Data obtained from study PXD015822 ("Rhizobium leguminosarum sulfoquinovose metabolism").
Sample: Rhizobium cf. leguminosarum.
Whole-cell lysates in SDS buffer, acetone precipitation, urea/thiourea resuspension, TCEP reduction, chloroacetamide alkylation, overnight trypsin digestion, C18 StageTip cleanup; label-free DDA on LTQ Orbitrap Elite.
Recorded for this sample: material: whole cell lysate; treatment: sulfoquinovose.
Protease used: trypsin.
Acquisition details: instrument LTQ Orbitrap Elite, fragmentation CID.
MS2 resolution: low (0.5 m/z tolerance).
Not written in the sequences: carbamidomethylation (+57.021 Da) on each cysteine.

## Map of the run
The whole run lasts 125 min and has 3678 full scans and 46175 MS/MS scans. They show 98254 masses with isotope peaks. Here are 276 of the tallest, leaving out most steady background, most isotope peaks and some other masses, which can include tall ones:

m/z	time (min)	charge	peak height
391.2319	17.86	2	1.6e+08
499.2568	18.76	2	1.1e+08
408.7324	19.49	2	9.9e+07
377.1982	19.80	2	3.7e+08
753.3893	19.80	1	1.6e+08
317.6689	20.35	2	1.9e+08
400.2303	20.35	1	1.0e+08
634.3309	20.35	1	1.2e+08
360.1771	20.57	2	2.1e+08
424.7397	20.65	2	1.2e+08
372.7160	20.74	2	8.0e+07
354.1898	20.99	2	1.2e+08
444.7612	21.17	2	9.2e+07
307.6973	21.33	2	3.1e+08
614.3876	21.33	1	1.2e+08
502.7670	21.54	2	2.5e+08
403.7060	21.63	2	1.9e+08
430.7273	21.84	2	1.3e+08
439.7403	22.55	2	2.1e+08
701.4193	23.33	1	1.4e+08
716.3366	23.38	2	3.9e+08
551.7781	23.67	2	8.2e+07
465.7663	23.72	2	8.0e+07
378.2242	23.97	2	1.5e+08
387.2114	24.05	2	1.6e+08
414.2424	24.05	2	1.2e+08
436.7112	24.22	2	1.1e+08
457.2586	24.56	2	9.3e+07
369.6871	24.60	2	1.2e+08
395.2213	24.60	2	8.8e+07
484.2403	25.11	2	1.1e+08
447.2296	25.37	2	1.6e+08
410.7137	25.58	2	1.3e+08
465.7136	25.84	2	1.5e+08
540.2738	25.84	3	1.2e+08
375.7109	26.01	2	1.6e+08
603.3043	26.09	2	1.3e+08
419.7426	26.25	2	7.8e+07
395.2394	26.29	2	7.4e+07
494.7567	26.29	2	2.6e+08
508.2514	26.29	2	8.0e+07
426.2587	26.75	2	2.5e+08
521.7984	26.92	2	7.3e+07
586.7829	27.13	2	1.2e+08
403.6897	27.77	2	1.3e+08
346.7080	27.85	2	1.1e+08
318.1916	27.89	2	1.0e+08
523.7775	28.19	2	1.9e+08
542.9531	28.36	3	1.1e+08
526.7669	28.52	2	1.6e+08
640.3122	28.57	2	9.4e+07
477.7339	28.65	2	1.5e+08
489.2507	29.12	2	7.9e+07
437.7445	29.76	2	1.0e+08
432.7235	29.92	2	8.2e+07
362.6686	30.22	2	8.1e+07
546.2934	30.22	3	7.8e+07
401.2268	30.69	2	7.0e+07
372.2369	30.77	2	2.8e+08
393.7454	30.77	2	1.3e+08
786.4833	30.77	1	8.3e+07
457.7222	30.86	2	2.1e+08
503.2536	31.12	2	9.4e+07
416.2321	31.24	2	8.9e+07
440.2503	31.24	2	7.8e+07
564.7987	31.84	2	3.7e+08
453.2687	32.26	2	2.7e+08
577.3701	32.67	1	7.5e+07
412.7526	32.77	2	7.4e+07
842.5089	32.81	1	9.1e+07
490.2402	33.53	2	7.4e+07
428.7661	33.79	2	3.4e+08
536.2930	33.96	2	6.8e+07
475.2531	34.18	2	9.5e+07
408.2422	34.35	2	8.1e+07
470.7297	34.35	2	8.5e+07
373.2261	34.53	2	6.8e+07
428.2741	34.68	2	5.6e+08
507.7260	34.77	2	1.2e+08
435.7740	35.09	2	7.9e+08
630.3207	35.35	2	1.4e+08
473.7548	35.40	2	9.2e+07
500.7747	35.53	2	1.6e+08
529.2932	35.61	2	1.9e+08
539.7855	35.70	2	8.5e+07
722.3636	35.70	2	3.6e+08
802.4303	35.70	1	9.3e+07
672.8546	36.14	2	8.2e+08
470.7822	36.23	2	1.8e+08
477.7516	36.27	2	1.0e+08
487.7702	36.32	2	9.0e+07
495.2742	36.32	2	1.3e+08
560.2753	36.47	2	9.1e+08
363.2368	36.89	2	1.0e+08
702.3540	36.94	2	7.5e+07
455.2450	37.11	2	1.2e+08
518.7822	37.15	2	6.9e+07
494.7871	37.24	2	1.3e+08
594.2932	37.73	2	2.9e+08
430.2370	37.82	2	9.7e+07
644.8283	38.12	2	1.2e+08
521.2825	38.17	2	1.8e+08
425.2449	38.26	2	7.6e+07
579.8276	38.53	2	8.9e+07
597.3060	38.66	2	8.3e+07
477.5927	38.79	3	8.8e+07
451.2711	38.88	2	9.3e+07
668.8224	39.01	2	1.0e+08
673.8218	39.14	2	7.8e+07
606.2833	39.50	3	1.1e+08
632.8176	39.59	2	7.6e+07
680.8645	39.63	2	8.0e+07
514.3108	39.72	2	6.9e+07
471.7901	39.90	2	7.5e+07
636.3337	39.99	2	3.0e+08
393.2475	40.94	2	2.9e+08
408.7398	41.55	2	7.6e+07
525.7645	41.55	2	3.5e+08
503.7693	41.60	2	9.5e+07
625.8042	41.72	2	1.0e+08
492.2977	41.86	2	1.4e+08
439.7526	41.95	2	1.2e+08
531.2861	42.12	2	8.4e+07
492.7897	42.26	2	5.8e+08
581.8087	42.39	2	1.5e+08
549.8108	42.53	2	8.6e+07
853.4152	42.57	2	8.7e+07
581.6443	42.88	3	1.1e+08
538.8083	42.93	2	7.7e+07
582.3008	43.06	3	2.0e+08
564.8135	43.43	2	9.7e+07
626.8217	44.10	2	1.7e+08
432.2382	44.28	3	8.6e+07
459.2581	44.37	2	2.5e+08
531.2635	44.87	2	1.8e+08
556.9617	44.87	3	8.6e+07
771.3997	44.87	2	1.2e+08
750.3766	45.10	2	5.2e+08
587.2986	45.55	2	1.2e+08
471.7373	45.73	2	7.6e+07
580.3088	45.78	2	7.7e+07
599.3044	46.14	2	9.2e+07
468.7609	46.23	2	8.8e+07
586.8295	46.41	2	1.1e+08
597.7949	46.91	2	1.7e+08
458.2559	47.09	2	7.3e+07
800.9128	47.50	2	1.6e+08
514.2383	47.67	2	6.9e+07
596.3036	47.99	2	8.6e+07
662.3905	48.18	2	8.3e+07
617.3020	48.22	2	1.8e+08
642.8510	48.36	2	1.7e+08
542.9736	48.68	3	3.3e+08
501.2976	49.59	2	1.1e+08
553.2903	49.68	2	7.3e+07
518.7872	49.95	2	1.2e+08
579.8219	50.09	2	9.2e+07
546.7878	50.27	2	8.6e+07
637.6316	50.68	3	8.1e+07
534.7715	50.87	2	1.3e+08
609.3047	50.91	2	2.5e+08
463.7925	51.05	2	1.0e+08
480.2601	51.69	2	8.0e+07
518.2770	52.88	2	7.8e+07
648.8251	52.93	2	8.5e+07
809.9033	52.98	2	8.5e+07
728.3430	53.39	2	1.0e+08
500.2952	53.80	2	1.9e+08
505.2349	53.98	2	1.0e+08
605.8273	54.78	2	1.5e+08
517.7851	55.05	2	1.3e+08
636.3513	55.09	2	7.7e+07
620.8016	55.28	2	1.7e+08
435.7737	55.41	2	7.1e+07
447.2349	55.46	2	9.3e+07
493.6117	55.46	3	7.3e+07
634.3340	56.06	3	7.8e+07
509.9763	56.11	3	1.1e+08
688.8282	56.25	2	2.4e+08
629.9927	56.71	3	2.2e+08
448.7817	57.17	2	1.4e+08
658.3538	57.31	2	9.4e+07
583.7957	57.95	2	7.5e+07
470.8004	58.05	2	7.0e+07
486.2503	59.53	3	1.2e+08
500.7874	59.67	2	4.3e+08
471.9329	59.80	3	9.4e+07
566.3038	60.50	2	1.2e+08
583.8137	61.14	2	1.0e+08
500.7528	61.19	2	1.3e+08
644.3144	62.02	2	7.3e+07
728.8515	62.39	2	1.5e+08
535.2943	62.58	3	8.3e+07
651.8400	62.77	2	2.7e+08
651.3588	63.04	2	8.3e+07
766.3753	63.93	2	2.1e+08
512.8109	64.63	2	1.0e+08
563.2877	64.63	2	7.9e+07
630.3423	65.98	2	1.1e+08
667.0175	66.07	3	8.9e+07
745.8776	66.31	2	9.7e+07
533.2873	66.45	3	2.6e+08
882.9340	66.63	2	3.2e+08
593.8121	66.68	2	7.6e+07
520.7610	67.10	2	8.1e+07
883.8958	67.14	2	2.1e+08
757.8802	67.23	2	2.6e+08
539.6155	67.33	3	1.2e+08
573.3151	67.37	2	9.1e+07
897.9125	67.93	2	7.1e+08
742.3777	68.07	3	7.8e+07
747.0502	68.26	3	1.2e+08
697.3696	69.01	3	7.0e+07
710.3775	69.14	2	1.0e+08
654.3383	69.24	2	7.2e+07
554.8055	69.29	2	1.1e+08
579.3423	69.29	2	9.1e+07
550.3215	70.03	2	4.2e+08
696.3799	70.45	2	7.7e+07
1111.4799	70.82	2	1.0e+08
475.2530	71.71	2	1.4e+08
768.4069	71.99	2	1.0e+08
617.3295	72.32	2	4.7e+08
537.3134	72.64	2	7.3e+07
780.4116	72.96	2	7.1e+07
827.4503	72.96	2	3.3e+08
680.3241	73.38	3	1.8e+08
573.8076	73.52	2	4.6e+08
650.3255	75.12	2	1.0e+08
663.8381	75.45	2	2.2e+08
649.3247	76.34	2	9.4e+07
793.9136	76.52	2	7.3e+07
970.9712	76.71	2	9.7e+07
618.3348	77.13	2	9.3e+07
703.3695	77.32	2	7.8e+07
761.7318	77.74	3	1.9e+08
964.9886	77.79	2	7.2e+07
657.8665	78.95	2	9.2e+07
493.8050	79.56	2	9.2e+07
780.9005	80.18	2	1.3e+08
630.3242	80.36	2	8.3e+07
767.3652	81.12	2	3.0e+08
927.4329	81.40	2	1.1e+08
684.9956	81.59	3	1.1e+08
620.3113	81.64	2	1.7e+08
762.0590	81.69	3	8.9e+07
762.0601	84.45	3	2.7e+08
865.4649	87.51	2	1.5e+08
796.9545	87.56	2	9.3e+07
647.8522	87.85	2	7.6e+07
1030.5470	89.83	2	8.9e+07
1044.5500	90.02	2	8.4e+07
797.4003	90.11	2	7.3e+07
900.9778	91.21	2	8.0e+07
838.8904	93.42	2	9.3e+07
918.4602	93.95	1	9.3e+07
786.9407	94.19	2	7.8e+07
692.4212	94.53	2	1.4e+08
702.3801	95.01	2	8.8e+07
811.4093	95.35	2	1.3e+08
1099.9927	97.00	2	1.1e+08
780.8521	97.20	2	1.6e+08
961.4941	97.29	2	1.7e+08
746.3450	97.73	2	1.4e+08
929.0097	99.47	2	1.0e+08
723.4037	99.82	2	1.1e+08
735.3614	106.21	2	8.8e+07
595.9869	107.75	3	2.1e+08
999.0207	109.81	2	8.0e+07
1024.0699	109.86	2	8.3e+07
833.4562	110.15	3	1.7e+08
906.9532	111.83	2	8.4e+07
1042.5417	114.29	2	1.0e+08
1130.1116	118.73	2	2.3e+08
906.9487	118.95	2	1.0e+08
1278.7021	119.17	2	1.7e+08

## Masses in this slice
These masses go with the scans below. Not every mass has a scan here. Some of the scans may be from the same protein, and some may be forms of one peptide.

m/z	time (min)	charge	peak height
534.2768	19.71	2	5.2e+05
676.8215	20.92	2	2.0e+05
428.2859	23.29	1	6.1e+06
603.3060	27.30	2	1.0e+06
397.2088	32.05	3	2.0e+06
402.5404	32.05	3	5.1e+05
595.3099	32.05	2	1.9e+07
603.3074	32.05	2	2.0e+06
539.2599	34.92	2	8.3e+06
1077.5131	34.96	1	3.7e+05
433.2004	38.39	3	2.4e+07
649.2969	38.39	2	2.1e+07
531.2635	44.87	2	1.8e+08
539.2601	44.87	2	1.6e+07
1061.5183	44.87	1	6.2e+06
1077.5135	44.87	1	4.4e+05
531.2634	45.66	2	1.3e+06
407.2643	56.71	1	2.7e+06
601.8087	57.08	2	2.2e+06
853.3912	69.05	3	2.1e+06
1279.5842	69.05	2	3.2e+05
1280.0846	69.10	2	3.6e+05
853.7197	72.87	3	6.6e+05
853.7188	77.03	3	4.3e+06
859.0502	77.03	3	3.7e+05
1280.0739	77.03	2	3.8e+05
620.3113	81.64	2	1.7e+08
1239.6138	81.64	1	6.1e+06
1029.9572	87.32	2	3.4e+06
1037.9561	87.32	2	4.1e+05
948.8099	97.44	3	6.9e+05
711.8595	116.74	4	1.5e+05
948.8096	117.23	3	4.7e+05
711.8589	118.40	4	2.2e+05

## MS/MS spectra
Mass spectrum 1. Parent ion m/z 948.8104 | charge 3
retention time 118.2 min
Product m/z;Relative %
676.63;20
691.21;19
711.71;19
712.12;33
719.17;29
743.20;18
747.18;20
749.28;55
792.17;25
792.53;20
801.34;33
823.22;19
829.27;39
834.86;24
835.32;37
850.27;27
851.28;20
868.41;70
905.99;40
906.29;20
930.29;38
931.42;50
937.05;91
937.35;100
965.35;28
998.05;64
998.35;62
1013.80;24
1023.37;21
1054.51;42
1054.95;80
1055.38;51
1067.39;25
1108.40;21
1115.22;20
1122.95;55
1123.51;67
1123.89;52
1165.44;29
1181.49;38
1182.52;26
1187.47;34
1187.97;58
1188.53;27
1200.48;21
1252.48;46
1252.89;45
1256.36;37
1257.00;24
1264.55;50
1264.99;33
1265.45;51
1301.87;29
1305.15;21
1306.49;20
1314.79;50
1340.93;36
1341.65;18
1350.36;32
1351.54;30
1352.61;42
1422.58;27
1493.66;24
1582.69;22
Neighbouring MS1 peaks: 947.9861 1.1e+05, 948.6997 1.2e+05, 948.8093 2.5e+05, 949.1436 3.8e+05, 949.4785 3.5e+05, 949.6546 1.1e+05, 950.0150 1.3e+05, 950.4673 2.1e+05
Possible peptides:
- EIVEEHLDLCLAAGINHEGINAEVAK [99%]
Fragment ions: 1054.95 is y20++ | 868.41 is y24+++ | 1123.51 is y21++ | 998.05 is y19++ | 1187.97 is y22++ | 749.28 is y21+++ | 1264.55 is b23++ | 1252.48 is y23++ | 905.99 is y25+++ | 1181.49 is y11+ | 930.29 is y9+ | 835.32 is y23+++ | 801.34 is y8+ | 1301.87 is y24++ | 965.35 is b8+ | 850.27 is b7+ | 1422.58 is b12+ or y14+ | 1182.52 is y11+ M+1 | 792.17 is y22+++ | 1067.39 is y10+ | 1493.66 is b13+ or y15+ | 1200.48 is b22++ | 1305.15 is b24-H2O++ | 676.63 is y13++ or b11++ | 747.18 is b13++ or y15++ | 711.71 is y14++ or b12++

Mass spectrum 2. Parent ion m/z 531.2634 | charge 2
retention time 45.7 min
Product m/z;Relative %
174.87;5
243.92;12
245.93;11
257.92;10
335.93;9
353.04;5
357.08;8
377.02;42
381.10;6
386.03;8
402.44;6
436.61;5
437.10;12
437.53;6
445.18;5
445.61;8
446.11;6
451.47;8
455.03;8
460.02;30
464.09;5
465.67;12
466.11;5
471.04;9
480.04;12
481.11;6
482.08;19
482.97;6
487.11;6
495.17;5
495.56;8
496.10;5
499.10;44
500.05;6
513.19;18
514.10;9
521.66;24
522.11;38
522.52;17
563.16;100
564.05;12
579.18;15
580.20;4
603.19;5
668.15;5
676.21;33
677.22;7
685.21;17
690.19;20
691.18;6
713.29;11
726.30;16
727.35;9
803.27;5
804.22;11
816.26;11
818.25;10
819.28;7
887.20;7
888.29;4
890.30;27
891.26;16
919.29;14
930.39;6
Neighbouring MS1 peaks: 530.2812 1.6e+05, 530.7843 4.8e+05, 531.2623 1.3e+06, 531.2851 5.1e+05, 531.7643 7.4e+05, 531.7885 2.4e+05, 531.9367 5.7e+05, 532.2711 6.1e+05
Possible peptides:
- AADQIWMAR [99%]
Fragment ions: 563.16 is y4+ | 499.10 is b5+ | 377.02 is y3+ | 522.11 is precursor-H2O++ | 676.21 is y5+ | 460.02 is y7++ | 482.08 is b5-NH3+ | 685.21 is b6+ | 919.29 is y7+ | 564.05 is y4+ M+1 | 245.93 is y2+ | 804.22 is y6+ | 816.26 is b7+ | 257.92 is b3+ | 386.03 is b4+ | 495.56 is y8++ | 887.20 is b8+ | 677.22 is y5+ M+1 | 482.97 is b5-NH3+ M+1 | 500.05 is b5+ M+1 | 174.87 is y1+ | 668.15 is b6-NH3+ | 888.29 is b8+ M+1

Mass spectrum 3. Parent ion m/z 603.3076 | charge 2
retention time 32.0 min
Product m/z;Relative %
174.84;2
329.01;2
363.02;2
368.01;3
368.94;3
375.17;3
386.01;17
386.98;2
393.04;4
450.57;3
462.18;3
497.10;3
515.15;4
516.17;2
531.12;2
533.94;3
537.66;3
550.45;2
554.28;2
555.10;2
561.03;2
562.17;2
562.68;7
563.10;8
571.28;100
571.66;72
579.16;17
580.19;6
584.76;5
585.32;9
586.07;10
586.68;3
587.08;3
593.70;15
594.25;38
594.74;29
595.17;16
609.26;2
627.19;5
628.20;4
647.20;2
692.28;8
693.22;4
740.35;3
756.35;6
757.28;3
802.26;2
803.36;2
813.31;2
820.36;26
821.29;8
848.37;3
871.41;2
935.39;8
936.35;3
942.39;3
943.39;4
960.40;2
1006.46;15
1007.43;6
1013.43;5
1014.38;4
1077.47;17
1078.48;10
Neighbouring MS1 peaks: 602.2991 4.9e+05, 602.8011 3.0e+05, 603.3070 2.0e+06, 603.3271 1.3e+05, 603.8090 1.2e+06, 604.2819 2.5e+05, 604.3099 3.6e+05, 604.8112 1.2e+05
Possible peptides:
- KAADQIWM(+15.99)AR [99%]
Fragment ions: 594.25 is precursor-H2O++ | 820.36 is y6+ | 1077.47 is y9+ | 386.01 is b4+ | 579.16 is y4+ | 1006.46 is y8+ | 1078.48 is y9+ M+1 | 821.29 is y6+ M+1 | 692.28 is y5+ | 935.39 is y7+ | 1007.43 is y8+ M+1 | 580.19 is y4+ M+1 | 1013.43 is b9-H2O+ | 627.19 is b6+ | 943.39 is b8-NH3+ | 393.04 is y3+ | 693.22 is y5+ M+1 | 497.10 is b5-NH3+ | 942.39 is b8-H2O+ | 375.17 is y3-H2O+ | 936.35 is y7+ M+1 | 609.26 is b6-H2O+ | 813.31 is b7+ | 960.40 is b8+ | 386.98 is b4+ M+1 | 562.17 is y4-NH3+

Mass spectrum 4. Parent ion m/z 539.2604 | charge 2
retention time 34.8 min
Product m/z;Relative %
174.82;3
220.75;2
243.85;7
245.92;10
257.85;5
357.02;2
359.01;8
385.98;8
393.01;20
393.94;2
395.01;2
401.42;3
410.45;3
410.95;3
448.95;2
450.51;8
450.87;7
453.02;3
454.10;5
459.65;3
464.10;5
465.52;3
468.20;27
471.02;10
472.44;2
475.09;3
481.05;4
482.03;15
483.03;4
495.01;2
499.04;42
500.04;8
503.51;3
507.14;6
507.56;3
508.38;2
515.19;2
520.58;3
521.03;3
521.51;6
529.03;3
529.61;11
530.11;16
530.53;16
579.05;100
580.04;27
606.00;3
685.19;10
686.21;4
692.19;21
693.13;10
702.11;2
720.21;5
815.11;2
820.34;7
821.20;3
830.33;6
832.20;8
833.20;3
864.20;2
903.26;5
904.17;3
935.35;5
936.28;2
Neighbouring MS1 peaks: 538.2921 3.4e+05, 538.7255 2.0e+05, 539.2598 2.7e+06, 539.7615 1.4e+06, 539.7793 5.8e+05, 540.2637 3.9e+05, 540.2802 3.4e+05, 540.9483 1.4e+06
Compared with scan 2, the neutral mass is about 15.99 Da heavier. Recurring here: scan 2's b3+, b4+, b5+, b6+, y1+ and y2+. Moved by the same mass: scan 2's b7+ to 832.20, b8+ to 903.26, y3+ to 393.01, y4+ to 579.05, y5+ to 692.19.
Possible peptides:
- AADQIWM(+15.99)AR [99%]
Fragment ions: 579.05 is y4+ | 499.04 is b5+ | 468.20 is y7++ | 580.04 is y4+ M+1 | 692.19 is y5+ | 393.01 is y3+ | 530.11 is precursor-H2O++ | 482.03 is b5-NH3+ | 685.19 is b6+ | 245.92 is y2+ | 693.13 is y5+ M+1 | 385.98 is b4+ | 500.04 is b5+ M+1 | 832.20 is b7+ | 820.34 is y6+ | 903.26 is b8+ | 935.35 is y7+ | 257.85 is b3+ | 483.03 is b5-NH3+ M+1 | 481.05 is b5-H2O+ | 686.21 is b6+ M+1 | 833.20 is b7+ M+1 | 904.17 is b8+ M+1 | 174.82 is y1+ | 821.20 is y6+ M+1 | 936.28 is y7+ M+1 | 393.94 is y3+ M+1

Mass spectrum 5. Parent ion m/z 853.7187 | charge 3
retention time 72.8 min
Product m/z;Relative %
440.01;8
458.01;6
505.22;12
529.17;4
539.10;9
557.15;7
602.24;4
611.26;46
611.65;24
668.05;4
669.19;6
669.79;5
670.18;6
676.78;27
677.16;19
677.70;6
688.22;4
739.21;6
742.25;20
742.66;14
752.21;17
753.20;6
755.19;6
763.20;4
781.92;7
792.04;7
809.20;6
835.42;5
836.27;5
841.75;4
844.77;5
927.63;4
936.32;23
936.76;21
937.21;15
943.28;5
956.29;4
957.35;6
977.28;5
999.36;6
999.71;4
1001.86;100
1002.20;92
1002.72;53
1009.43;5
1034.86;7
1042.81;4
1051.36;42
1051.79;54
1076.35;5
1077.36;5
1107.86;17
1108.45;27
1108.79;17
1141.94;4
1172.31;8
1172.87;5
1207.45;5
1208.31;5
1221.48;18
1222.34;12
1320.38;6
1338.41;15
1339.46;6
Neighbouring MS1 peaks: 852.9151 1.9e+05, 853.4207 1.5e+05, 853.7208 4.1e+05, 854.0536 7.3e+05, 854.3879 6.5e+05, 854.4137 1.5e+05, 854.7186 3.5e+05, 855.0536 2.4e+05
Possible peptides:
- TN(+0.98)GALVMCEVMMPDGVTPHASNAR [80%]
- other [20%]
Fragment ions: 1001.86 is y18++ | 1051.79 is y19++ | 611.26 is y12++ | 1108.45 is y20++ | 676.78 is y13++ | 936.32 is y17++ | 742.25 is y14++ | 1221.48 is y12+ | 752.21 is y7+ | 1338.41 is b12+ | 505.22 is y10++ | 1222.34 is y12+ M+1 | 539.10 is b6-H2O+ | 1172.31 is y22++ | 440.01 is b5-H2O+ | 557.15 is b6+ | 792.04 is y15++ | 753.20 is y7+ M+1 | 1339.46 is b12+ M+1 | 458.01 is b5+ | 1009.43 is y10+ | 1207.45 is b11+ | 977.28 is b9+ | 1076.35 is b10+ | 836.27 is y8-NH3+ | 669.79 is b12++ | 1208.31 is b11+ M+1 | 688.22 is b7+

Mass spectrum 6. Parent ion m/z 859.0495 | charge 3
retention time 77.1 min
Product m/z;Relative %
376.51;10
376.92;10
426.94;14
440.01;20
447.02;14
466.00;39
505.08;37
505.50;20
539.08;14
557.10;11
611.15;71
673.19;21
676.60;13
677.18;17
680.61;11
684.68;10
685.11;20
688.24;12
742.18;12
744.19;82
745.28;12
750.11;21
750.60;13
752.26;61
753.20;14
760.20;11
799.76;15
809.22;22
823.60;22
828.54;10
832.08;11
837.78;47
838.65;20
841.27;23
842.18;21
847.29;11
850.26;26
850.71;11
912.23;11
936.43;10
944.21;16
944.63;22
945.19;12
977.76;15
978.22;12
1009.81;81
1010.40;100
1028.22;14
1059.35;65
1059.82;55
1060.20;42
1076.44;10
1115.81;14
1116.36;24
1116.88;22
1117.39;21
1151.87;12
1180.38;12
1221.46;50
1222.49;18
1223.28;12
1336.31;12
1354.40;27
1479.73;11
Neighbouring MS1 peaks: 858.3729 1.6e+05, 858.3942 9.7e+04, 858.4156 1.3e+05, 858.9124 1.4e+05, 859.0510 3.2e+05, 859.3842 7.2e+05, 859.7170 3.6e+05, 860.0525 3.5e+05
Possible peptides:
- TN(+0.98)GALVMCEVM(+15.99)MPDGVTPHASNAR [40%]
- TN(+0.98)GALVMCEVMM(+15.99)PDGVTPHASNAR [20%]
- TN(+0.98)GALVM(+15.99)CEVMMPDGVTPHASNAR [5%]
- other [35%]
Fragment ions (top candidate): 1010.40 is y18++ | 744.19 is y20+++ | 611.15 is y12++ | 1059.35 is y19++ | 752.26 is y7+ | 1221.46 is y12+ | 505.08 is y10++ | 1354.40 is b12+ | 1116.36 is y20++ | 944.63 is y17++ | 750.11 is y14++ | 1222.49 is y12+ M+1 | 799.76 is y15++ | 753.20 is y7+ M+1 | 447.02 is y4+ | 676.60 is y13++ | 1151.87 is y21++ | 1180.38 is y22++ | 688.24 is b7+ | 912.23 is b17++ | 557.10 is b6+ | 1076.44 is b10+

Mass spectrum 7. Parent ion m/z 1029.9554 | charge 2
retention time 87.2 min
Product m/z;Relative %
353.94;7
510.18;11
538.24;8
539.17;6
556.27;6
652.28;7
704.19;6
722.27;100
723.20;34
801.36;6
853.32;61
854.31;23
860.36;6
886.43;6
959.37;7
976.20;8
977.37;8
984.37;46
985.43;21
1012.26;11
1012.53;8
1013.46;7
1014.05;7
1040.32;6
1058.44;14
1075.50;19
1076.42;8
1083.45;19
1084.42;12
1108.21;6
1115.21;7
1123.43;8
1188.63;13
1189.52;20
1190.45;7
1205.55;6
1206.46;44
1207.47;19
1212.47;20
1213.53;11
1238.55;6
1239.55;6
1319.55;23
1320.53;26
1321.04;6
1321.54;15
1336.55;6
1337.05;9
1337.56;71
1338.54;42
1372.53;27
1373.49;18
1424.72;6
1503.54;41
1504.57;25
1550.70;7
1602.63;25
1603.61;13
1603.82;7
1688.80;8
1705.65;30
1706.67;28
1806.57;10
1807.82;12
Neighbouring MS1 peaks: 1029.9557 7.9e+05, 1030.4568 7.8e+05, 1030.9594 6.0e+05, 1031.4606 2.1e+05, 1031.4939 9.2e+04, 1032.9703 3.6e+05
Possible peptides:
- TNGALVMCEVMMPDGVTPH [99%]
Fragment ions: 722.27 is y7+ | 1337.56 is b12+ | 853.32 is y8+ | 984.37 is y9+ | 1206.46 is b11+ | 1338.54 is b12+ M+1 | 1503.54 is y13+ | 723.20 is y7+ M+1 | 1705.65 is b16+ | 1706.67 is b16+ M+1 | 1372.53 is y12+ | 1320.53 is b12-NH3+ | 1504.57 is y13+ M+1 | 1602.63 is y14+ | 854.31 is y8+ M+1 | 1319.55 is b12-H2O+ | 985.43 is y9+ M+1 | 1212.47 is y11+ | 1189.52 is b11-NH3+ | 1083.45 is y10+ | 1075.50 is b10+ | 1207.47 is b11+ M+1 | 1373.49 is y12+ M+1 | 1058.44 is b10-NH3+ | 1603.61 is y14+ M+1 | 1084.42 is y10+ M+1 | 1213.53 is y11+ M+1 | 510.18 is y5+ | 1076.42 is b10+ M+1 | 538.24 is b6-H2O+ | 959.37 is b9-NH3+ | 1190.45 is b11-NH3+ M+1 | 704.19 is y7-H2O+ | 556.27 is b6+

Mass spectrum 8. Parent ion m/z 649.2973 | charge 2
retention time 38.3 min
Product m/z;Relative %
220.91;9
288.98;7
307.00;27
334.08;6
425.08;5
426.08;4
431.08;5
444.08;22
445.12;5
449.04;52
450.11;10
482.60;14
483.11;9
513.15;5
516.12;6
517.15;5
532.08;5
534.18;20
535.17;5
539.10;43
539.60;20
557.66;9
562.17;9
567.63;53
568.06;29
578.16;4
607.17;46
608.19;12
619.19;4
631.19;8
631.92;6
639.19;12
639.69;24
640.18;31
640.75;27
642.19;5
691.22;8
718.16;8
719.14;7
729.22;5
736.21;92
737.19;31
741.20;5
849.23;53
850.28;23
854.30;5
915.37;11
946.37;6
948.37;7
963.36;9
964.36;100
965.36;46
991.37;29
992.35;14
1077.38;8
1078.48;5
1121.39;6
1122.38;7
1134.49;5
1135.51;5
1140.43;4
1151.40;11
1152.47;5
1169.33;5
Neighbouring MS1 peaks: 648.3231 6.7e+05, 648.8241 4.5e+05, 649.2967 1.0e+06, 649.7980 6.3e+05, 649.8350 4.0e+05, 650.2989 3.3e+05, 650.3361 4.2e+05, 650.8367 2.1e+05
Possible peptides:
- YGIDIEYHCK [99%]
Fragment ions: 964.36 is y7+ | 736.21 is y5+ | 567.63 is y9++ | 849.23 is y6+ | 449.04 is b4+ | 607.17 is y4+ | 965.36 is y7+ M+1 | 539.10 is y8++ | 640.18 is precursor-H2O++ | 737.19 is y5+ M+1 | 991.37 is b8+ | 307.00 is y2+ | 850.28 is y6+ M+1 | 444.08 is y3+ | 534.18 is a5+ | 482.60 is y7++ | 992.35 is b8+ M+1 | 608.19 is y4+ M+1 | 1151.40 is b9+ | 450.11 is b4+ M+1 | 562.17 is b5+ | 963.36 is a8+ | 220.91 is b2+ | 1077.38 is y8+ | 718.16 is y5-H2O+ | 691.22 is b6+ | 288.98 is y2-H2O+ | 334.08 is b3+ | 946.37 is y7-H2O+ | 425.08 is y6++ | 445.12 is y3+ M+1 | 1152.47 is b9+ M+1 | 1134.49 is y9+ | 431.08 is b4-H2O+ | 854.30 is b7+ | 1078.48 is y8+ M+1

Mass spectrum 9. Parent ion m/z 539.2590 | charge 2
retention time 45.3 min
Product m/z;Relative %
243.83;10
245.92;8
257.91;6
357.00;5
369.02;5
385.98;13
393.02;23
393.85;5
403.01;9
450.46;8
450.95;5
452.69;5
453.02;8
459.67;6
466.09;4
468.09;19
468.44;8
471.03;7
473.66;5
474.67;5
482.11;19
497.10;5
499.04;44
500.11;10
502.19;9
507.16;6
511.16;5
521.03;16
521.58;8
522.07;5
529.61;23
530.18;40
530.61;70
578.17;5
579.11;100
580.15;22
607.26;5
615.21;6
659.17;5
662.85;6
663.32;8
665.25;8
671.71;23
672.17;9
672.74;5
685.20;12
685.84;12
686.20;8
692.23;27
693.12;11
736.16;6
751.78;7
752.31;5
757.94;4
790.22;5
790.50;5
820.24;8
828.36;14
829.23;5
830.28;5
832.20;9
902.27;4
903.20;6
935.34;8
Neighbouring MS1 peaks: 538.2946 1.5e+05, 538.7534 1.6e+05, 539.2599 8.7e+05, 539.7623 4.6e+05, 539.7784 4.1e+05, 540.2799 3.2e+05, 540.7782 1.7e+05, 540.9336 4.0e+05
Same precursor as scan 4, but 10 min later. Shared peaks include scan 4's b8+, y2+, y3+, y4+, y5+, y6+, y7+ and y7++.
Possible peptides:
- AADQIWM(+15.99)AR [99%]
Fragment ions: 579.11 is y4+ | 499.04 is b5+ | 530.18 is precursor-H2O++ | 692.23 is y5+ | 393.02 is y3+ | 580.15 is y4+ M+1 | 468.09 is y7++ | 482.11 is b5-NH3+ | 385.98 is b4+ | 685.20 is b6+ | 693.12 is y5+ M+1 | 500.11 is b5+ M+1 | 832.20 is b7+ | 245.92 is y2+ | 820.24 is y6+ | 935.34 is y7+ | 257.91 is b3+ | 903.20 is b8+ | 393.85 is y3+ M+1 | 369.02 is b4-NH3+

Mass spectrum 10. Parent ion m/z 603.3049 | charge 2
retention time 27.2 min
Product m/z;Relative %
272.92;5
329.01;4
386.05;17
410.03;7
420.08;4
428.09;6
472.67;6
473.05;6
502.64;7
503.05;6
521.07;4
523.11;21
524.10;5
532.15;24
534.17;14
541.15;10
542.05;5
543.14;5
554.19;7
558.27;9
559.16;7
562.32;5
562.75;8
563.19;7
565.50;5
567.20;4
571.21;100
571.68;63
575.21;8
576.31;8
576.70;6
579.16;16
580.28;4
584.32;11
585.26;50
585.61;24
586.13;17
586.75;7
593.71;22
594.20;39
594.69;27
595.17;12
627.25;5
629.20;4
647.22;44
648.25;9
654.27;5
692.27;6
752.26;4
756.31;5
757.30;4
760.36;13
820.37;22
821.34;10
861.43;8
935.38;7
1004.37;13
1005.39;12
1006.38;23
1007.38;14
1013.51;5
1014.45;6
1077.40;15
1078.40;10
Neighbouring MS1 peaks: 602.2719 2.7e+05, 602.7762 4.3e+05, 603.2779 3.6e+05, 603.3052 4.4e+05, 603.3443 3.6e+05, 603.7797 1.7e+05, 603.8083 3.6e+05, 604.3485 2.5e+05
Same precursor as scan 3, but 5 min earlier. Shared peaks include that scan's b4+, b6+, y4+, y5+, y6+, y7+, y8+ and y9+.
Possible peptides:
- KAADQIWM(+15.99)AR [98%]
Fragment ions: 594.20 is precursor-H2O++ | 1006.38 is y8+ | 820.37 is y6+ | 386.05 is b4+ | 579.16 is y4+ | 1077.40 is y9+ | 1007.38 is y8+ M+1 | 821.34 is y6+ M+1 | 1078.40 is y9+ M+1 | 935.38 is y7+ | 692.27 is y5+ | 1014.45 is b9-NH3+ | 627.25 is b6+ | 1013.51 is b9-H2O+ | 580.28 is y4+ M+1

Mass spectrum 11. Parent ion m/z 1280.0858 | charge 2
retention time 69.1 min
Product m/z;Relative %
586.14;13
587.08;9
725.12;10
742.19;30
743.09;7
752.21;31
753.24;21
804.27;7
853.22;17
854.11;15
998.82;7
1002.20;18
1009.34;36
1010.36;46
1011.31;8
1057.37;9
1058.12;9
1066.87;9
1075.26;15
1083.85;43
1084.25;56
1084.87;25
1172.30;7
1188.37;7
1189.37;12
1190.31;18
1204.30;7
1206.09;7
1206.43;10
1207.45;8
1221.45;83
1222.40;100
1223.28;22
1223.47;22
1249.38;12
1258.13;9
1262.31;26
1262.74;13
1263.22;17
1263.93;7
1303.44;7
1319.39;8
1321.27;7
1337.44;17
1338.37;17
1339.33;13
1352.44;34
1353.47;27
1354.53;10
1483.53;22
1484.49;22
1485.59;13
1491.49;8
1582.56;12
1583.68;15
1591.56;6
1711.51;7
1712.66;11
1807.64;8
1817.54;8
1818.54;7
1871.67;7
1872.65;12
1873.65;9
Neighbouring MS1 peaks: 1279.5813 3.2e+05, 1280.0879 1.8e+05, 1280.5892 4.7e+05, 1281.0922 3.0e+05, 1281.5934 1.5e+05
Possible peptides:
- TNGALVMCEVMMPDGVTPHASNAR as its M+1 isotope [85%]
- other [15%]
Fragment ions: 1221.45 is y12+ | 1009.34 is y10+ | 1352.44 is y13+ | 752.21 is y7+ | 742.19 is y14++ | 1353.47 is y13+ M+1 | 1483.53 is y14+ | 1484.49 is y14+ M+1 | 853.22 is y8+ | 1337.44 is b12+ | 1338.37 is b12+ M+1 | 1075.26 is b10+ | 1582.56 is y15+ | 1189.37 is b11-NH3+ | 1206.43 is b11+ | 1057.37 is b10-H2O+ | 1319.39 is b12-H2O+ | 1207.45 is b11+ M+1 | 1188.37 is b11-H2O+ | 1871.67 is y17+ | 1711.51 is y16+ | 1204.30 is y12-NH3+

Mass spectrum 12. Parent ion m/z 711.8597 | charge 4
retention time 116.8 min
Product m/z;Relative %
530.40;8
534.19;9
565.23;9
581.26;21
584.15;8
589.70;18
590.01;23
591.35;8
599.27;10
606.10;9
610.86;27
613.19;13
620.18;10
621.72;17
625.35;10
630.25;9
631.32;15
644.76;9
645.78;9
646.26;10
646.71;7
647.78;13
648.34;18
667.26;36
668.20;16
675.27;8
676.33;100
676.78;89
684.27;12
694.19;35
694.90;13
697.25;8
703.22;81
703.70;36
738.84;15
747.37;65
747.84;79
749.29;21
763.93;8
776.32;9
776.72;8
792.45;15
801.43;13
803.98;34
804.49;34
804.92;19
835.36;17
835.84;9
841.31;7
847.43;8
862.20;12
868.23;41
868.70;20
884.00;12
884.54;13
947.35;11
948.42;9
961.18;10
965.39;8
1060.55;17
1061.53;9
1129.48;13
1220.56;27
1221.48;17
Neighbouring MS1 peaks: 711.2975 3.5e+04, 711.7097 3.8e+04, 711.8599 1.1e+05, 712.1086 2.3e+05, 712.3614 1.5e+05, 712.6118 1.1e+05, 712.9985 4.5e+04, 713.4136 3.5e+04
The same neutral mass as scan 1, in a different charge state. The peaks in common include that scan's b8+, y8+ and y24+++.
Possible peptides:
- EIVEEHLDLCLAAGINHEGINAEVAK [99%]
Fragment ions: 676.33 is y13++ or b11++ | 747.37 is y15++ or b13++ | 868.23 is y24+++ | 703.70 is y20+++ | 803.98 is y16++ | 1220.56 is b10-H2O+ | 1221.48 is b10-H2O+ M+1 | 1060.55 is b9-H2O+ | 631.32 is y6+ | 801.43 is y8+ | 884.00 is y17++ | 947.35 is b8-H2O+ | 1061.53 is b9-H2O+ M+1 | 965.39 is b8+ | 776.72 is b21+++

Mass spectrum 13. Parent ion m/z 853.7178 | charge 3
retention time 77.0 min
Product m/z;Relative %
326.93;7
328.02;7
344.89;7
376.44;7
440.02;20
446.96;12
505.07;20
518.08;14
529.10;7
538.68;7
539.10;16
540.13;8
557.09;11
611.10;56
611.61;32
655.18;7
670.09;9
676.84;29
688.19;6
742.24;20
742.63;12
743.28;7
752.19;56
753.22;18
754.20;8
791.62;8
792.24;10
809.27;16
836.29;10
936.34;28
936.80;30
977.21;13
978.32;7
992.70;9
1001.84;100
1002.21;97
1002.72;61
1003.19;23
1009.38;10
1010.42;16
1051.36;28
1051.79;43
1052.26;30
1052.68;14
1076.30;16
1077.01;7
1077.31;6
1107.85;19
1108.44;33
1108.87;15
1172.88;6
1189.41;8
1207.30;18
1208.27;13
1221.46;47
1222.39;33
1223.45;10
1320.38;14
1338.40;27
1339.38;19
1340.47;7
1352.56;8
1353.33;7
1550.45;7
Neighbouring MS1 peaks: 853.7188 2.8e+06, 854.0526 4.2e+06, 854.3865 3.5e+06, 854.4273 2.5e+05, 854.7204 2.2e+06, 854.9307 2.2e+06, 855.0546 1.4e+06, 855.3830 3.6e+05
Possible peptides:
- TN(+0.98)GALVMCEVMMPDGVTPHASNAR [90%]
Fragment ions: 1001.84 is y18++ | 611.10 is y12++ | 752.19 is y7+ | 1221.46 is y12+ | 1051.79 is y19++ | 1108.44 is y20++ | 1222.39 is y12+ M+1 | 936.80 is y17++ | 676.84 is y13++ | 1338.40 is b12+ | 505.07 is y10++ | 440.02 is b5-H2O+ | 742.24 is y14++ | 1339.38 is b12+ M+1 | 1207.30 is b11+ | 753.22 is y7+ M+1 | 539.10 is b6-H2O+ | 1076.30 is b10+ | 518.08 is y5+ | 1320.38 is b12-H2O+ | 977.21 is b9+ | 1208.27 is b11+ M+1 | 446.96 is y4+ | 557.09 is b6+ | 792.24 is y15++ | 1009.38 is y10+ | 836.29 is y8-NH3+ | 670.09 is b7-H2O+ or b12++ | 1352.56 is y13+ | 1189.41 is b11-H2O+ | 978.32 is b9+ M+1 | 376.44 is y7++ | 655.18 is y6+ | 538.68 is b10++ | 326.93 is b4-H2O+ | 344.89 is b4+ | 529.10 is a6+ | 1550.45 is b14+ | 688.19 is b7+

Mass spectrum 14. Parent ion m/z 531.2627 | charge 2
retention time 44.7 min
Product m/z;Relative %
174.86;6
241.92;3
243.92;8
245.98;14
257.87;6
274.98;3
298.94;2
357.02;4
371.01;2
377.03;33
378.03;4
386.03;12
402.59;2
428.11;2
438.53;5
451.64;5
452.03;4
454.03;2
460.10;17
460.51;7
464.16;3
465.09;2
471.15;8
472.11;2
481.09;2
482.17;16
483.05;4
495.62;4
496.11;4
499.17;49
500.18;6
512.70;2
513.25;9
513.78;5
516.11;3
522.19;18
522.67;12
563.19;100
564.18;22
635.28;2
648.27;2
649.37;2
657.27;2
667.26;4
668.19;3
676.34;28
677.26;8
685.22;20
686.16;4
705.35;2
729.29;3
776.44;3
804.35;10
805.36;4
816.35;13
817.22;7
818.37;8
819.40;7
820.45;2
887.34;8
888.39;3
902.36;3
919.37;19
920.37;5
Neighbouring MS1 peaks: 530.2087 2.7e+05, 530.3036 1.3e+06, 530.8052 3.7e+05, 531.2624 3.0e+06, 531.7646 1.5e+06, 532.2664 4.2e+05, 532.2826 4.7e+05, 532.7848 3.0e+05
The same precursor as scan 2. Shared peaks include scan 2's y2+, y3+, y4+, y5+, y6+, y7+, y7++ and y8++.
Possible peptides:
- AADQIWMAR [99%]
Fragment ions: 563.19 is y4+ | 499.17 is b5+ | 377.03 is y3+ | 676.34 is y5+ | 564.18 is y4+ M+1 | 685.22 is b6+ | 919.37 is y7+ | 522.19 is precursor-H2O++ | 460.10 is y7++ | 482.17 is b5-NH3+ | 245.98 is y2+ | 816.35 is b7+ | 386.03 is b4+ | 804.35 is y6+ | 471.15 is a5+ | 677.26 is y5+ M+1 | 887.34 is b8+ | 817.22 is b7+ M+1 | 500.18 is b5+ M+1 | 920.37 is y7+ M+1 | 495.62 is y8++ | 483.05 is b5-NH3+ M+1 | 667.26 is b6-H2O+ | 686.16 is b6+ M+1 | 378.03 is y3+ M+1 | 805.36 is y6+ M+1 | 888.39 is b8+ M+1 | 902.36 is y7-NH3+ | 481.09 is b5-H2O+ | 402.59 is y6++

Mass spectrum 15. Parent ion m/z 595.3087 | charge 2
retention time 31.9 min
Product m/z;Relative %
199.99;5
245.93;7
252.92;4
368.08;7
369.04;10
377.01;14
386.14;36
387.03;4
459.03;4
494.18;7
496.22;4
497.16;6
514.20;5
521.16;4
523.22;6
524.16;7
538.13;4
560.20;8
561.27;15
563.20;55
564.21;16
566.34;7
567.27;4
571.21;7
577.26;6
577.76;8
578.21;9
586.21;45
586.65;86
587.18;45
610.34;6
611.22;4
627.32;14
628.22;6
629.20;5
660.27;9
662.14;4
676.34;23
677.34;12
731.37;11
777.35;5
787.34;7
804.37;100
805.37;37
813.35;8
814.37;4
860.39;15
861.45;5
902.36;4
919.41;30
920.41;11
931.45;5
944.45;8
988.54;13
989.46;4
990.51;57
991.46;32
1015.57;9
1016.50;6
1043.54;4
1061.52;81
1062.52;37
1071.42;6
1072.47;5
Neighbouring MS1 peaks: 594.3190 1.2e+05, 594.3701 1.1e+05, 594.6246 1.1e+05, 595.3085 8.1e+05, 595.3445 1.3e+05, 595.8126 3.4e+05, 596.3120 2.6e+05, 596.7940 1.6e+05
Against scan 10, this peptide measures about 15.99 Da lighter. Shared peaks include scan 10's b4+ and b6+. Moved by the same mass: scan 10's y4+ to 563.20, y5+ to 676.34, y6+ to 804.37, y7+ to 919.41, y8+ to 990.51.
Possible peptides:
- KAADQIWMAR [99%]
Fragment ions: 804.37 is y6+ | 586.65 is precursor-H2O++ | 1061.52 is y9+ | 990.51 is y8+ | 563.20 is y4+ | 805.37 is y6+ M+1 | 1062.52 is y9+ M+1 | 386.14 is b4+ | 991.46 is y8+ M+1 | 919.41 is y7+ | 676.34 is y5+ | 564.21 is y4+ M+1 | 627.32 is b6+ | 377.01 is y3+ | 677.34 is y5+ M+1 | 920.41 is y7+ M+1 | 369.04 is b4-NH3+ | 1015.57 is b9+ | 813.35 is b7+ | 944.45 is b8+ | 368.08 is b4-H2O+ | 787.34 is y6-NH3+ | 1016.50 is b9+ M+1 | 628.22 is b6+ M+1 | 497.16 is b5-NH3+ | 610.34 is b6-NH3+ | 514.20 is b5+ | 199.99 is b2+ | 496.22 is b5-H2O+ | 902.36 is y7-NH3+ | 387.03 is b4+ M+1 | 814.37 is b7+ M+1 | 1043.54 is y9-H2O+

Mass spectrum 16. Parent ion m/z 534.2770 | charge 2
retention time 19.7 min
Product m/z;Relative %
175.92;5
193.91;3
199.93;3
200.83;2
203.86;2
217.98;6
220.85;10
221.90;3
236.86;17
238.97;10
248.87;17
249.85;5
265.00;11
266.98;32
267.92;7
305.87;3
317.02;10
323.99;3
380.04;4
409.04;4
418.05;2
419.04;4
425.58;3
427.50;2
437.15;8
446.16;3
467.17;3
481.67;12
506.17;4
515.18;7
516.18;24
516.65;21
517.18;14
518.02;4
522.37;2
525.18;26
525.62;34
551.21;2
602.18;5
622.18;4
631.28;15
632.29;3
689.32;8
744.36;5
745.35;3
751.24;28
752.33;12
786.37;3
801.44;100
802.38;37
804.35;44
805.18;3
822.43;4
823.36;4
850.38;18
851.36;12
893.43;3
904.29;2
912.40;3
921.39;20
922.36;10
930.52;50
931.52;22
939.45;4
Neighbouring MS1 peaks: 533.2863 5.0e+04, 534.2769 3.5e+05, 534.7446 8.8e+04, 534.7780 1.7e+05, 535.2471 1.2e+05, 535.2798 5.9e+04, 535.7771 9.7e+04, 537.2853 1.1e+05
Possible peptides:
- HEGINAEVAK [99%]
Fragment ions: 801.44 is y8+ | 930.52 is y9+ | 802.38 is y8+ M+1 | 525.62 is precursor-H2O++ | 266.98 is b2+ | 751.24 is b7+ | 931.52 is y9+ M+1 | 921.39 is b9+ | 850.38 is b8+ | 631.28 is y6+ | 752.33 is b7+ M+1 | 851.36 is b8+ M+1 | 317.02 is y3+ | 922.36 is b9+ M+1 | 238.97 is a2+ | 437.15 is b4+ | 217.98 is y2+ | 744.36 is y7+ | 622.18 is b6+ | 446.16 is y4+ | 632.29 is y6+ M+1 | 912.40 is y9-H2O+ | 893.43 is a9+ | 745.35 is y7+ M+1 | 323.99 is b3+ | 551.21 is b5+ | 904.29 is b9-NH3+

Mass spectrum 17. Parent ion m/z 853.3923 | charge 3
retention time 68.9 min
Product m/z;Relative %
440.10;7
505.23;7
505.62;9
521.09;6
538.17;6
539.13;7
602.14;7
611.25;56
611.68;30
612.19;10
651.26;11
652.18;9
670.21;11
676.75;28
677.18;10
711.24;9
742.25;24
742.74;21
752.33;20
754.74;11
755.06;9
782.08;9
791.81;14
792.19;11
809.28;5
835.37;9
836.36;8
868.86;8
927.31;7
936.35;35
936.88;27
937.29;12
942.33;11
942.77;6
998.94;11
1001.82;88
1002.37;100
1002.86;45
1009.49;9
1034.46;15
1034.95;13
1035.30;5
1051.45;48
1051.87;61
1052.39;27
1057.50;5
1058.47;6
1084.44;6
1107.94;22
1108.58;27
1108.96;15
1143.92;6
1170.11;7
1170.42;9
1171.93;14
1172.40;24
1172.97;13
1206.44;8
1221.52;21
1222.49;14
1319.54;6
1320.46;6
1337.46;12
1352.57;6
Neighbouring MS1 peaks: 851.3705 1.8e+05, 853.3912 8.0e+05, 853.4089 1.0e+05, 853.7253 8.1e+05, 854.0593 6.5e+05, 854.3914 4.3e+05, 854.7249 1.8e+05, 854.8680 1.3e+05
Relative to scan 13, this peptide measures about 0.98 Da lighter. The peaks in common include that scan's y12+, y12++, y13+, y13++, y14++, y15++, y17++ and y19++.
Possible peptides:
- TNGALVMCEVMMPDGVTPHASNAR [99%]
Fragment ions: 1002.37 is y18++ | 1051.87 is y19++ | 611.25 is y12++ | 936.35 is y17++ | 676.75 is y13++ | 1172.40 is y22++ | 742.25 is y14++ | 1107.94 is y20++ | 1221.52 is y12+ | 752.33 is y7+ | 791.81 is y15++ | 1222.49 is y12+ M+1 | 1337.46 is b12+ | 835.37 is y8-H2O+ | 1009.49 is y10+ | 1206.44 is b11+ | 505.23 is y10++ | 440.10 is b5-NH3+ | 539.13 is b6-NH3+ | 927.31 is y17-H2O++ | 1320.46 is b12-NH3+ | 1143.92 is y21++ | 1319.54 is b12-H2O+ | 1352.57 is y13+ | 1058.47 is b10-NH3+ | 1057.50 is b10-H2O+

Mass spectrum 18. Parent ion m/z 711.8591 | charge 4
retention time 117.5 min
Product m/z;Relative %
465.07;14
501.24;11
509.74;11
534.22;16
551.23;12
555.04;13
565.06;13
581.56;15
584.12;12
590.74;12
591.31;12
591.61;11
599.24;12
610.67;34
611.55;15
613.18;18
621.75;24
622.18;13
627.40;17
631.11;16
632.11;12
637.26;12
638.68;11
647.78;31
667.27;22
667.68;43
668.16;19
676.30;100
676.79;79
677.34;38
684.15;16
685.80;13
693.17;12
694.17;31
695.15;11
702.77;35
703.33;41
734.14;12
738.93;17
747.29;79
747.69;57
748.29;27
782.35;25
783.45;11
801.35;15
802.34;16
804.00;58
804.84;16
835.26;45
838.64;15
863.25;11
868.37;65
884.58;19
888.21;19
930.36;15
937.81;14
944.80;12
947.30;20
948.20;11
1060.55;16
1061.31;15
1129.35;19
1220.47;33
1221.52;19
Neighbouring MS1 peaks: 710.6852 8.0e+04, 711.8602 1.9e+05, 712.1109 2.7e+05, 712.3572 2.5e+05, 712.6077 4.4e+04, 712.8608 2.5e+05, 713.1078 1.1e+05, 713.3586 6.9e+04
The same neutral mass as scan 1, in a different charge state. The peaks in common include that scan's y8+, y9+, y23+++ and y24+++.
Possible peptides:
- EIVEEHLDLCLAAGINHEGINAEVAK [99%]
Fragment ions: 676.30 is y13++ or b11++ | 747.29 is b13++ or y15++ | 868.37 is y24+++ | 804.00 is y16++ | 835.26 is y23+++ | 1220.47 is b10-H2O+ | 647.78 is y12++ | 1221.52 is b10-H2O+ M+1 | 1060.55 is b9-H2O+ | 930.36 is y9+ | 801.35 is y8+

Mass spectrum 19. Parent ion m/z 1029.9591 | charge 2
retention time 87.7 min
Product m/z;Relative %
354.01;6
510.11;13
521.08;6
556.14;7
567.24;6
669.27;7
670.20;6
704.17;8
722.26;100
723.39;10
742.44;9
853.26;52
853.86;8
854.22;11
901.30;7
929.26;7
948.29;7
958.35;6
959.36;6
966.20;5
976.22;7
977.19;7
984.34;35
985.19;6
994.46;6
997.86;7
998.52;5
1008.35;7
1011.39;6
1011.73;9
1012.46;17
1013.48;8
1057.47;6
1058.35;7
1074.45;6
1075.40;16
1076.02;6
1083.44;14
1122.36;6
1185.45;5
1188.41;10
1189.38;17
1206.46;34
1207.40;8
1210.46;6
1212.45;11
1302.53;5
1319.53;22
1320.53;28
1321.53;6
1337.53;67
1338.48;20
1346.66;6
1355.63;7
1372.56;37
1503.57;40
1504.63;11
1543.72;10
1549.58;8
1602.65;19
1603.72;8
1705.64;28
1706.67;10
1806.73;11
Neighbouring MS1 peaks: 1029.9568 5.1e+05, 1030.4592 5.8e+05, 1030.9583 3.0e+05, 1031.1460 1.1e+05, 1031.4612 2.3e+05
Same precursor as scan 7. Recurring here: that scan's y7+, y8+, y9+, y10+, y11+, y12+, y13+ and y14+.
Possible peptides:
- TNGALVMCEVMMPDGVTPH [99%]
Fragment ions: 722.26 is y7+ | 1337.53 is b12+ | 853.26 is y8+ | 1503.57 is y13+ | 1372.56 is y12+ | 984.34 is y9+ | 1206.46 is b11+ | 1705.64 is b16+ | 1320.53 is b12-NH3+ | 1319.53 is b12-H2O+ | 1338.48 is b12+ M+1 | 1602.65 is y14+ | 1189.38 is b11-NH3+ | 1075.40 is b10+ | 1083.44 is y10+ | 510.11 is y5+ | 1212.45 is y11+ | 1504.63 is y13+ M+1 | 1806.73 is b17+ | 1188.41 is b11-H2O+ | 1706.67 is b16+ M+1 | 723.39 is y7+ M+1 | 1207.40 is b11+ M+1 | 1549.58 is b14+ | 704.17 is y7-H2O+ | 1603.72 is y14+ M+1 | 976.22 is b9+ | 948.29 is a9+ | 669.27 is b7-H2O+ | 556.14 is b6+ | 1058.35 is b10-NH3+ | 1057.47 is b10-H2O+ | 985.19 is y9+ M+1 | 958.35 is b9-H2O+ | 1321.53 is b12-NH3+ M+1 | 354.01 is y3+

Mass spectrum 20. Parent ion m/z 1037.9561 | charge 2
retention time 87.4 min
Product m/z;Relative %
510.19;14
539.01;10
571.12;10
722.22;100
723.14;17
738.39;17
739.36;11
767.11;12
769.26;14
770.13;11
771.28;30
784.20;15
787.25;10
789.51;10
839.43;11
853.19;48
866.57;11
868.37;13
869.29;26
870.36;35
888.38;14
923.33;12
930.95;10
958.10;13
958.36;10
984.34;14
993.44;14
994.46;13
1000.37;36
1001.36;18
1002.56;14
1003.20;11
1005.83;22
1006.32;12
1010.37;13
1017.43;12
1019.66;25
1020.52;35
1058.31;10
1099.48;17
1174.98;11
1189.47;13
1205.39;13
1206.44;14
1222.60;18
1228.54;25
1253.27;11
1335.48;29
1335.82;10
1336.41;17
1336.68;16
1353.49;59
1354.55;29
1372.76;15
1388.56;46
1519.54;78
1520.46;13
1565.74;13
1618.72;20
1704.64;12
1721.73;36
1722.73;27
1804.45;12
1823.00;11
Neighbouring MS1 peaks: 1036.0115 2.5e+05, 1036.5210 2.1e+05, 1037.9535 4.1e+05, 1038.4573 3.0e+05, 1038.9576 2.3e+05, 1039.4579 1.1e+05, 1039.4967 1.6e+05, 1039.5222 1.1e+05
Relative to scan 19, the neutral mass is about 15.99 Da heavier. Recurring here: scan 19's y5+, y7+ and y8+. Moved by the same mass: scan 19's b11+ to 1222.60, b12+ to 1353.49, b14+ to 1565.74, b16+ to 1721.73, y9+ to 1000.37.
Possible peptides:
- TNGALVMCEVM(+15.99)MPDGVTPH [55%]
- TNGALVMCEVMM(+15.99)PDGVTPH [40%]
Fragment ions (top candidate): 722.22 is y7+ | 1519.54 is y13+ | 1353.49 is b12+ | 853.19 is y8+ | 1388.56 is y12+ | 1000.37 is y9+ | 1721.73 is b16+ | 1335.48 is b12-H2O+ | 1354.55 is b12+ M+1 | 1722.73 is b16+ M+1 | 1228.54 is y11+ | 1618.72 is y14+ | 1001.36 is y9+ M+1 | 1222.60 is b11+ | 1099.48 is y10+ | 723.14 is y7+ M+1 | 510.19 is y5+ | 1205.39 is b11-NH3+ | 1520.46 is y13+ M+1 | 1565.74 is b14+ | 1704.64 is b16-NH3+ | 866.57 is y15++ | 1058.31 is b10-NH3+ | 958.36 is b9-H2O+

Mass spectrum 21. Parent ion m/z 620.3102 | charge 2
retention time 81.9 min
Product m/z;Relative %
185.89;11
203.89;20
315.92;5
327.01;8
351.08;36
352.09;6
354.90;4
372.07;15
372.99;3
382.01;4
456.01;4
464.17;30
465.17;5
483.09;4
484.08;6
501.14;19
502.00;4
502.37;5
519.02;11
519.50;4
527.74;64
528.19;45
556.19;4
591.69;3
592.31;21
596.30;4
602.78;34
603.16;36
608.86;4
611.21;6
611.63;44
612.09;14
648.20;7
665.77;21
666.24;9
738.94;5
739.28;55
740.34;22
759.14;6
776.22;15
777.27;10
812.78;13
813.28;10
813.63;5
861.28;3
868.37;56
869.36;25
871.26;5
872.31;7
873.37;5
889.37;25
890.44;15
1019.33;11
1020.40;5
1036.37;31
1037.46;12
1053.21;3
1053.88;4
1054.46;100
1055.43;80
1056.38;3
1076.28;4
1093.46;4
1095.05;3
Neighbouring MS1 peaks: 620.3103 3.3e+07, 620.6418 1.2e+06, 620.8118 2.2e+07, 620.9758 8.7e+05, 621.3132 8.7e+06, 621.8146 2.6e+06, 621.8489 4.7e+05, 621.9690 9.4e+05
Possible peptides:
- GQWEFQIFGK [99%]
Fragment ions: 1054.46 is y8+ | 1055.43 is y8+ M+1 | 527.74 is y8++ | 868.37 is y7+ | 739.28 is y6+ | 611.63 is precursor-H2O++ | 351.08 is y3+ | 1036.37 is b8+ | 464.17 is y4+ | 889.37 is b7+ | 869.36 is y7+ M+1 | 740.34 is y6+ M+1 | 592.31 is y5+ | 203.89 is y2+ | 501.14 is b4+ | 776.22 is b6+ | 372.07 is b3+ | 890.44 is b7+ M+1 | 185.89 is b2+ | 1019.33 is b8-NH3+ | 777.27 is b6+ M+1 | 648.20 is b5+ | 872.31 is b7-NH3+ | 759.14 is b6-NH3+ | 352.09 is y3+ M+1 | 484.08 is b4-NH3+ | 1020.40 is b8-NH3+ M+1 | 465.17 is y4+ M+1 | 871.26 is b7-H2O+ | 1093.46 is b9+ | 483.09 is b4-H2O+ | 502.00 is b4+ M+1 | 354.90 is b3-NH3+ | 591.69 is y9++ | 372.99 is b3+ M+1 | 861.28 is a7+

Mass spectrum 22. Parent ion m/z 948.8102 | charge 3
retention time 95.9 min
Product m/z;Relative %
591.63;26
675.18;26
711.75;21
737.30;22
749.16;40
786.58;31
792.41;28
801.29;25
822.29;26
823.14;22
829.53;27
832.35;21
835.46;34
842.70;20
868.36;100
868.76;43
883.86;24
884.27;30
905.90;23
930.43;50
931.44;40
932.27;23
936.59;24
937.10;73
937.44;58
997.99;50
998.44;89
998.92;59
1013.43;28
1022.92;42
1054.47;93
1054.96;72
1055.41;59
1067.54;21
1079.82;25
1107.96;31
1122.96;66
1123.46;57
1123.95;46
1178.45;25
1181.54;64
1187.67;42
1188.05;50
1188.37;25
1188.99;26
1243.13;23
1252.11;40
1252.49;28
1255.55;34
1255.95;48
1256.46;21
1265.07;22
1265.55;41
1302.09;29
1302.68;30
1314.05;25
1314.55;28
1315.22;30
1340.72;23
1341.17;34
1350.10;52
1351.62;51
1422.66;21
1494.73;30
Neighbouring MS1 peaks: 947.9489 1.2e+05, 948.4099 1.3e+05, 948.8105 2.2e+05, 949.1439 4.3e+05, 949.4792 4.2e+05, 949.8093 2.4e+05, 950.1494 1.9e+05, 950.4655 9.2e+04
Same precursor as scan 1, but 22 min earlier. Recurring here: scan 1's y20++, y21+++, y22++, y22+++, y23++, y24++, y24+++ and y25+++.
Possible peptides:
- EIVEEHLDLCLAAGINHEGINAEVAK [99%]
Fragment ions: 868.36 is y24+++ | 1054.47 is y20++ | 998.44 is y19++ | 1122.96 is y21++ | 1181.54 is y11+ | 1350.10 is b25++ | 1351.62 is y13+ or b11+ | 1188.05 is y22++ | 930.43 is y9+ | 1022.92 is b18++ | 749.16 is y21+++ | 1252.11 is y23++ | 1107.96 is b20++ | 884.27 is y17++ | 1302.09 is y24++ | 792.41 is y22+++ | 1013.43 is b18-H2O++ | 1314.55 is b24++ | 801.29 is y8+ | 1340.72 is b25-H2O++ | 1243.13 is y23-H2O++ | 905.90 is y25+++ | 737.30 is b6+ | 1265.07 is b23++ | 832.35 is b15++ or b7-H2O+ | 1422.66 is b12+ or y14+ | 1067.54 is y10+ | 711.75 is y14++ or b12++

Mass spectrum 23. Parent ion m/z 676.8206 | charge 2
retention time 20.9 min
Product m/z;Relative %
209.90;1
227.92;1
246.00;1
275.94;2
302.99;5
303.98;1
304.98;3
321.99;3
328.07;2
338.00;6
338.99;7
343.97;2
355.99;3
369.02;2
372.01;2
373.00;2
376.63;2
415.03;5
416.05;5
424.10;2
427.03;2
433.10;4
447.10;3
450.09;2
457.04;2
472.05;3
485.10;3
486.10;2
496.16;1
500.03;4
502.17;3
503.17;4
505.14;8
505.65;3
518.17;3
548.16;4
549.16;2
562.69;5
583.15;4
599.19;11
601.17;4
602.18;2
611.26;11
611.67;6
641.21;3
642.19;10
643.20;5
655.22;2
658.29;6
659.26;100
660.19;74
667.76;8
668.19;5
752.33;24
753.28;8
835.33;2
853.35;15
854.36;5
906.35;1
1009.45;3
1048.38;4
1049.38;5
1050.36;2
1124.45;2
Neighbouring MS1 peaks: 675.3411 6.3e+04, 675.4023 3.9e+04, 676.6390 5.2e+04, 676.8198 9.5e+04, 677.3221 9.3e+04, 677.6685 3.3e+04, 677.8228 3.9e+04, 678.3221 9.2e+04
Against scan 17, this peptide measures about 1205.53 Da lighter. Shared peaks include that scan's y7+, y10+ and y12++.
Possible peptides:
- MPDGVTPHASNAR [99%]
Fragment ions: 752.33 is y7+ | 853.35 is y8+ | 611.26 is y12++ | 667.76 is precursor-H2O++ | 753.28 is y7+ M+1 | 854.36 is y8+ M+1 | 562.69 is y11++ | 601.17 is b6+ | 583.15 is b6-H2O+ | 1009.45 is y10+ | 518.17 is y5+ | 447.10 is y4+ | 472.05 is a5+ | 655.22 is y6+ | 376.63 is y7++ | 906.35 is b9+

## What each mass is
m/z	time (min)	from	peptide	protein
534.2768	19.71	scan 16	HEGINAEVAK	Glutamine synthetase (A0A179BRW2)
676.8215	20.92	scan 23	MPDGVTPHASNAR	Glutamine synthetase (A0A179BRW2)
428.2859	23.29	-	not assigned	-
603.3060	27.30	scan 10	KAADQIWM(+15.99)AR	Glutamine synthetase (A0A179BRW2)
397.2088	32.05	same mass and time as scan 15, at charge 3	KAADQIWMAR	Glutamine synthetase (A0A179BRW2)
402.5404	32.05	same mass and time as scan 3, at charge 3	KAADQIWM(+15.99)AR	Glutamine synthetase (A0A179BRW2)
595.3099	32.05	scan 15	KAADQIWMAR	Glutamine synthetase (A0A179BRW2)
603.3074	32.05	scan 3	KAADQIWM(+15.99)AR	Glutamine synthetase (A0A179BRW2)
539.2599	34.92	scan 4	AADQIWM(+15.99)AR	Glutamine synthetase (A0A179BRW2)
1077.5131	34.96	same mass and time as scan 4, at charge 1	AADQIWM(+15.99)AR	Glutamine synthetase (A0A179BRW2)
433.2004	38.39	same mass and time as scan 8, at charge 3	YGIDIEYHCK	Glutamine synthetase (A0A179BRW2)
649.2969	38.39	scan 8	YGIDIEYHCK	Glutamine synthetase (A0A179BRW2)
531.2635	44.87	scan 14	AADQIWMAR	Glutamine synthetase (A0A179BRW2)
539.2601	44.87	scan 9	AADQIWM(+15.99)AR	Glutamine synthetase (A0A179BRW2)
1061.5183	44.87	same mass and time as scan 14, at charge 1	AADQIWMAR	Glutamine synthetase (A0A179BRW2)
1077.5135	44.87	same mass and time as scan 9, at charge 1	AADQIWM(+15.99)AR	Glutamine synthetase (A0A179BRW2)
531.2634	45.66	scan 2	AADQIWMAR	Glutamine synthetase (A0A179BRW2)
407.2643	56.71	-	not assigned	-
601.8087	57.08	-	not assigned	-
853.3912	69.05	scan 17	TNGALVMCEVMMPDGVTPHASNAR	Glutamine synthetase (A0A179BRW2)
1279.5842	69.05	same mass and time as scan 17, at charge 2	TNGALVMCEVMMPDGVTPHASNAR	Glutamine synthetase (A0A179BRW2)
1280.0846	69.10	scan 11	TNGALVMCEVMMPDGVTPHASNAR as its M+1 isotope	Glutamine synthetase (A0A179BRW2)
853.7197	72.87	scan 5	TN(+0.98)GALVMCEVMMPDGVTPHASNAR (uncertain)	Glutamine synthetase (A0A179BRW2), if the peptide is right
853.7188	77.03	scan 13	TN(+0.98)GALVMCEVMMPDGVTPHASNAR	Glutamine synthetase (A0A179BRW2)
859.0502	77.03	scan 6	TN(+0.98)GALVMCEVM(+15.99)MPDGVTPHASNAR (only a guess)	Glutamine synthetase (A0A179BRW2), if the peptide is right
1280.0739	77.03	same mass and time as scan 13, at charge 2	TN(+0.98)GALVMCEVMMPDGVTPHASNAR	Glutamine synthetase (A0A179BRW2)
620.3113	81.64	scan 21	GQWEFQIFGK	Glutamine synthetase (A0A179BRW2)
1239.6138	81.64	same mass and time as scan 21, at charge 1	GQWEFQIFGK	Glutamine synthetase (A0A179BRW2)
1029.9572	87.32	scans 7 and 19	TNGALVMCEVMMPDGVTPH	Glutamine synthetase (A0A179BRW2)
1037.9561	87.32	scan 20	TNGALVMCEVM(+15.99)MPDGVTPH (site uncertain)	Glutamine synthetase (A0A179BRW2)
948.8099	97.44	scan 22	EIVEEHLDLCLAAGINHEGINAEVAK	Glutamine synthetase (A0A179BRW2)
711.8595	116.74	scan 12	EIVEEHLDLCLAAGINHEGINAEVAK	Glutamine synthetase (A0A179BRW2)
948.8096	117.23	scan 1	EIVEEHLDLCLAAGINHEGINAEVAK	Glutamine synthetase (A0A179BRW2)
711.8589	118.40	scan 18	EIVEEHLDLCLAAGINHEGINAEVAK	Glutamine synthetase (A0A179BRW2)

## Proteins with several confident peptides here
- Scans 1, 2, 3, 4, 7, 8, 9, 10, 11, 12, 13, 14, 15, 16, 17, 18, 19, 20, 21, 22 and 23: 9 peptides of Glutamine synthetase (A4U53_02630, A0A179BRW2, Rhizobium leguminosarum). These scans cover residues 72-95, 150-185, 189-198 and 208-217 of its 346 residues. Scans 5 and 6 may belong here too.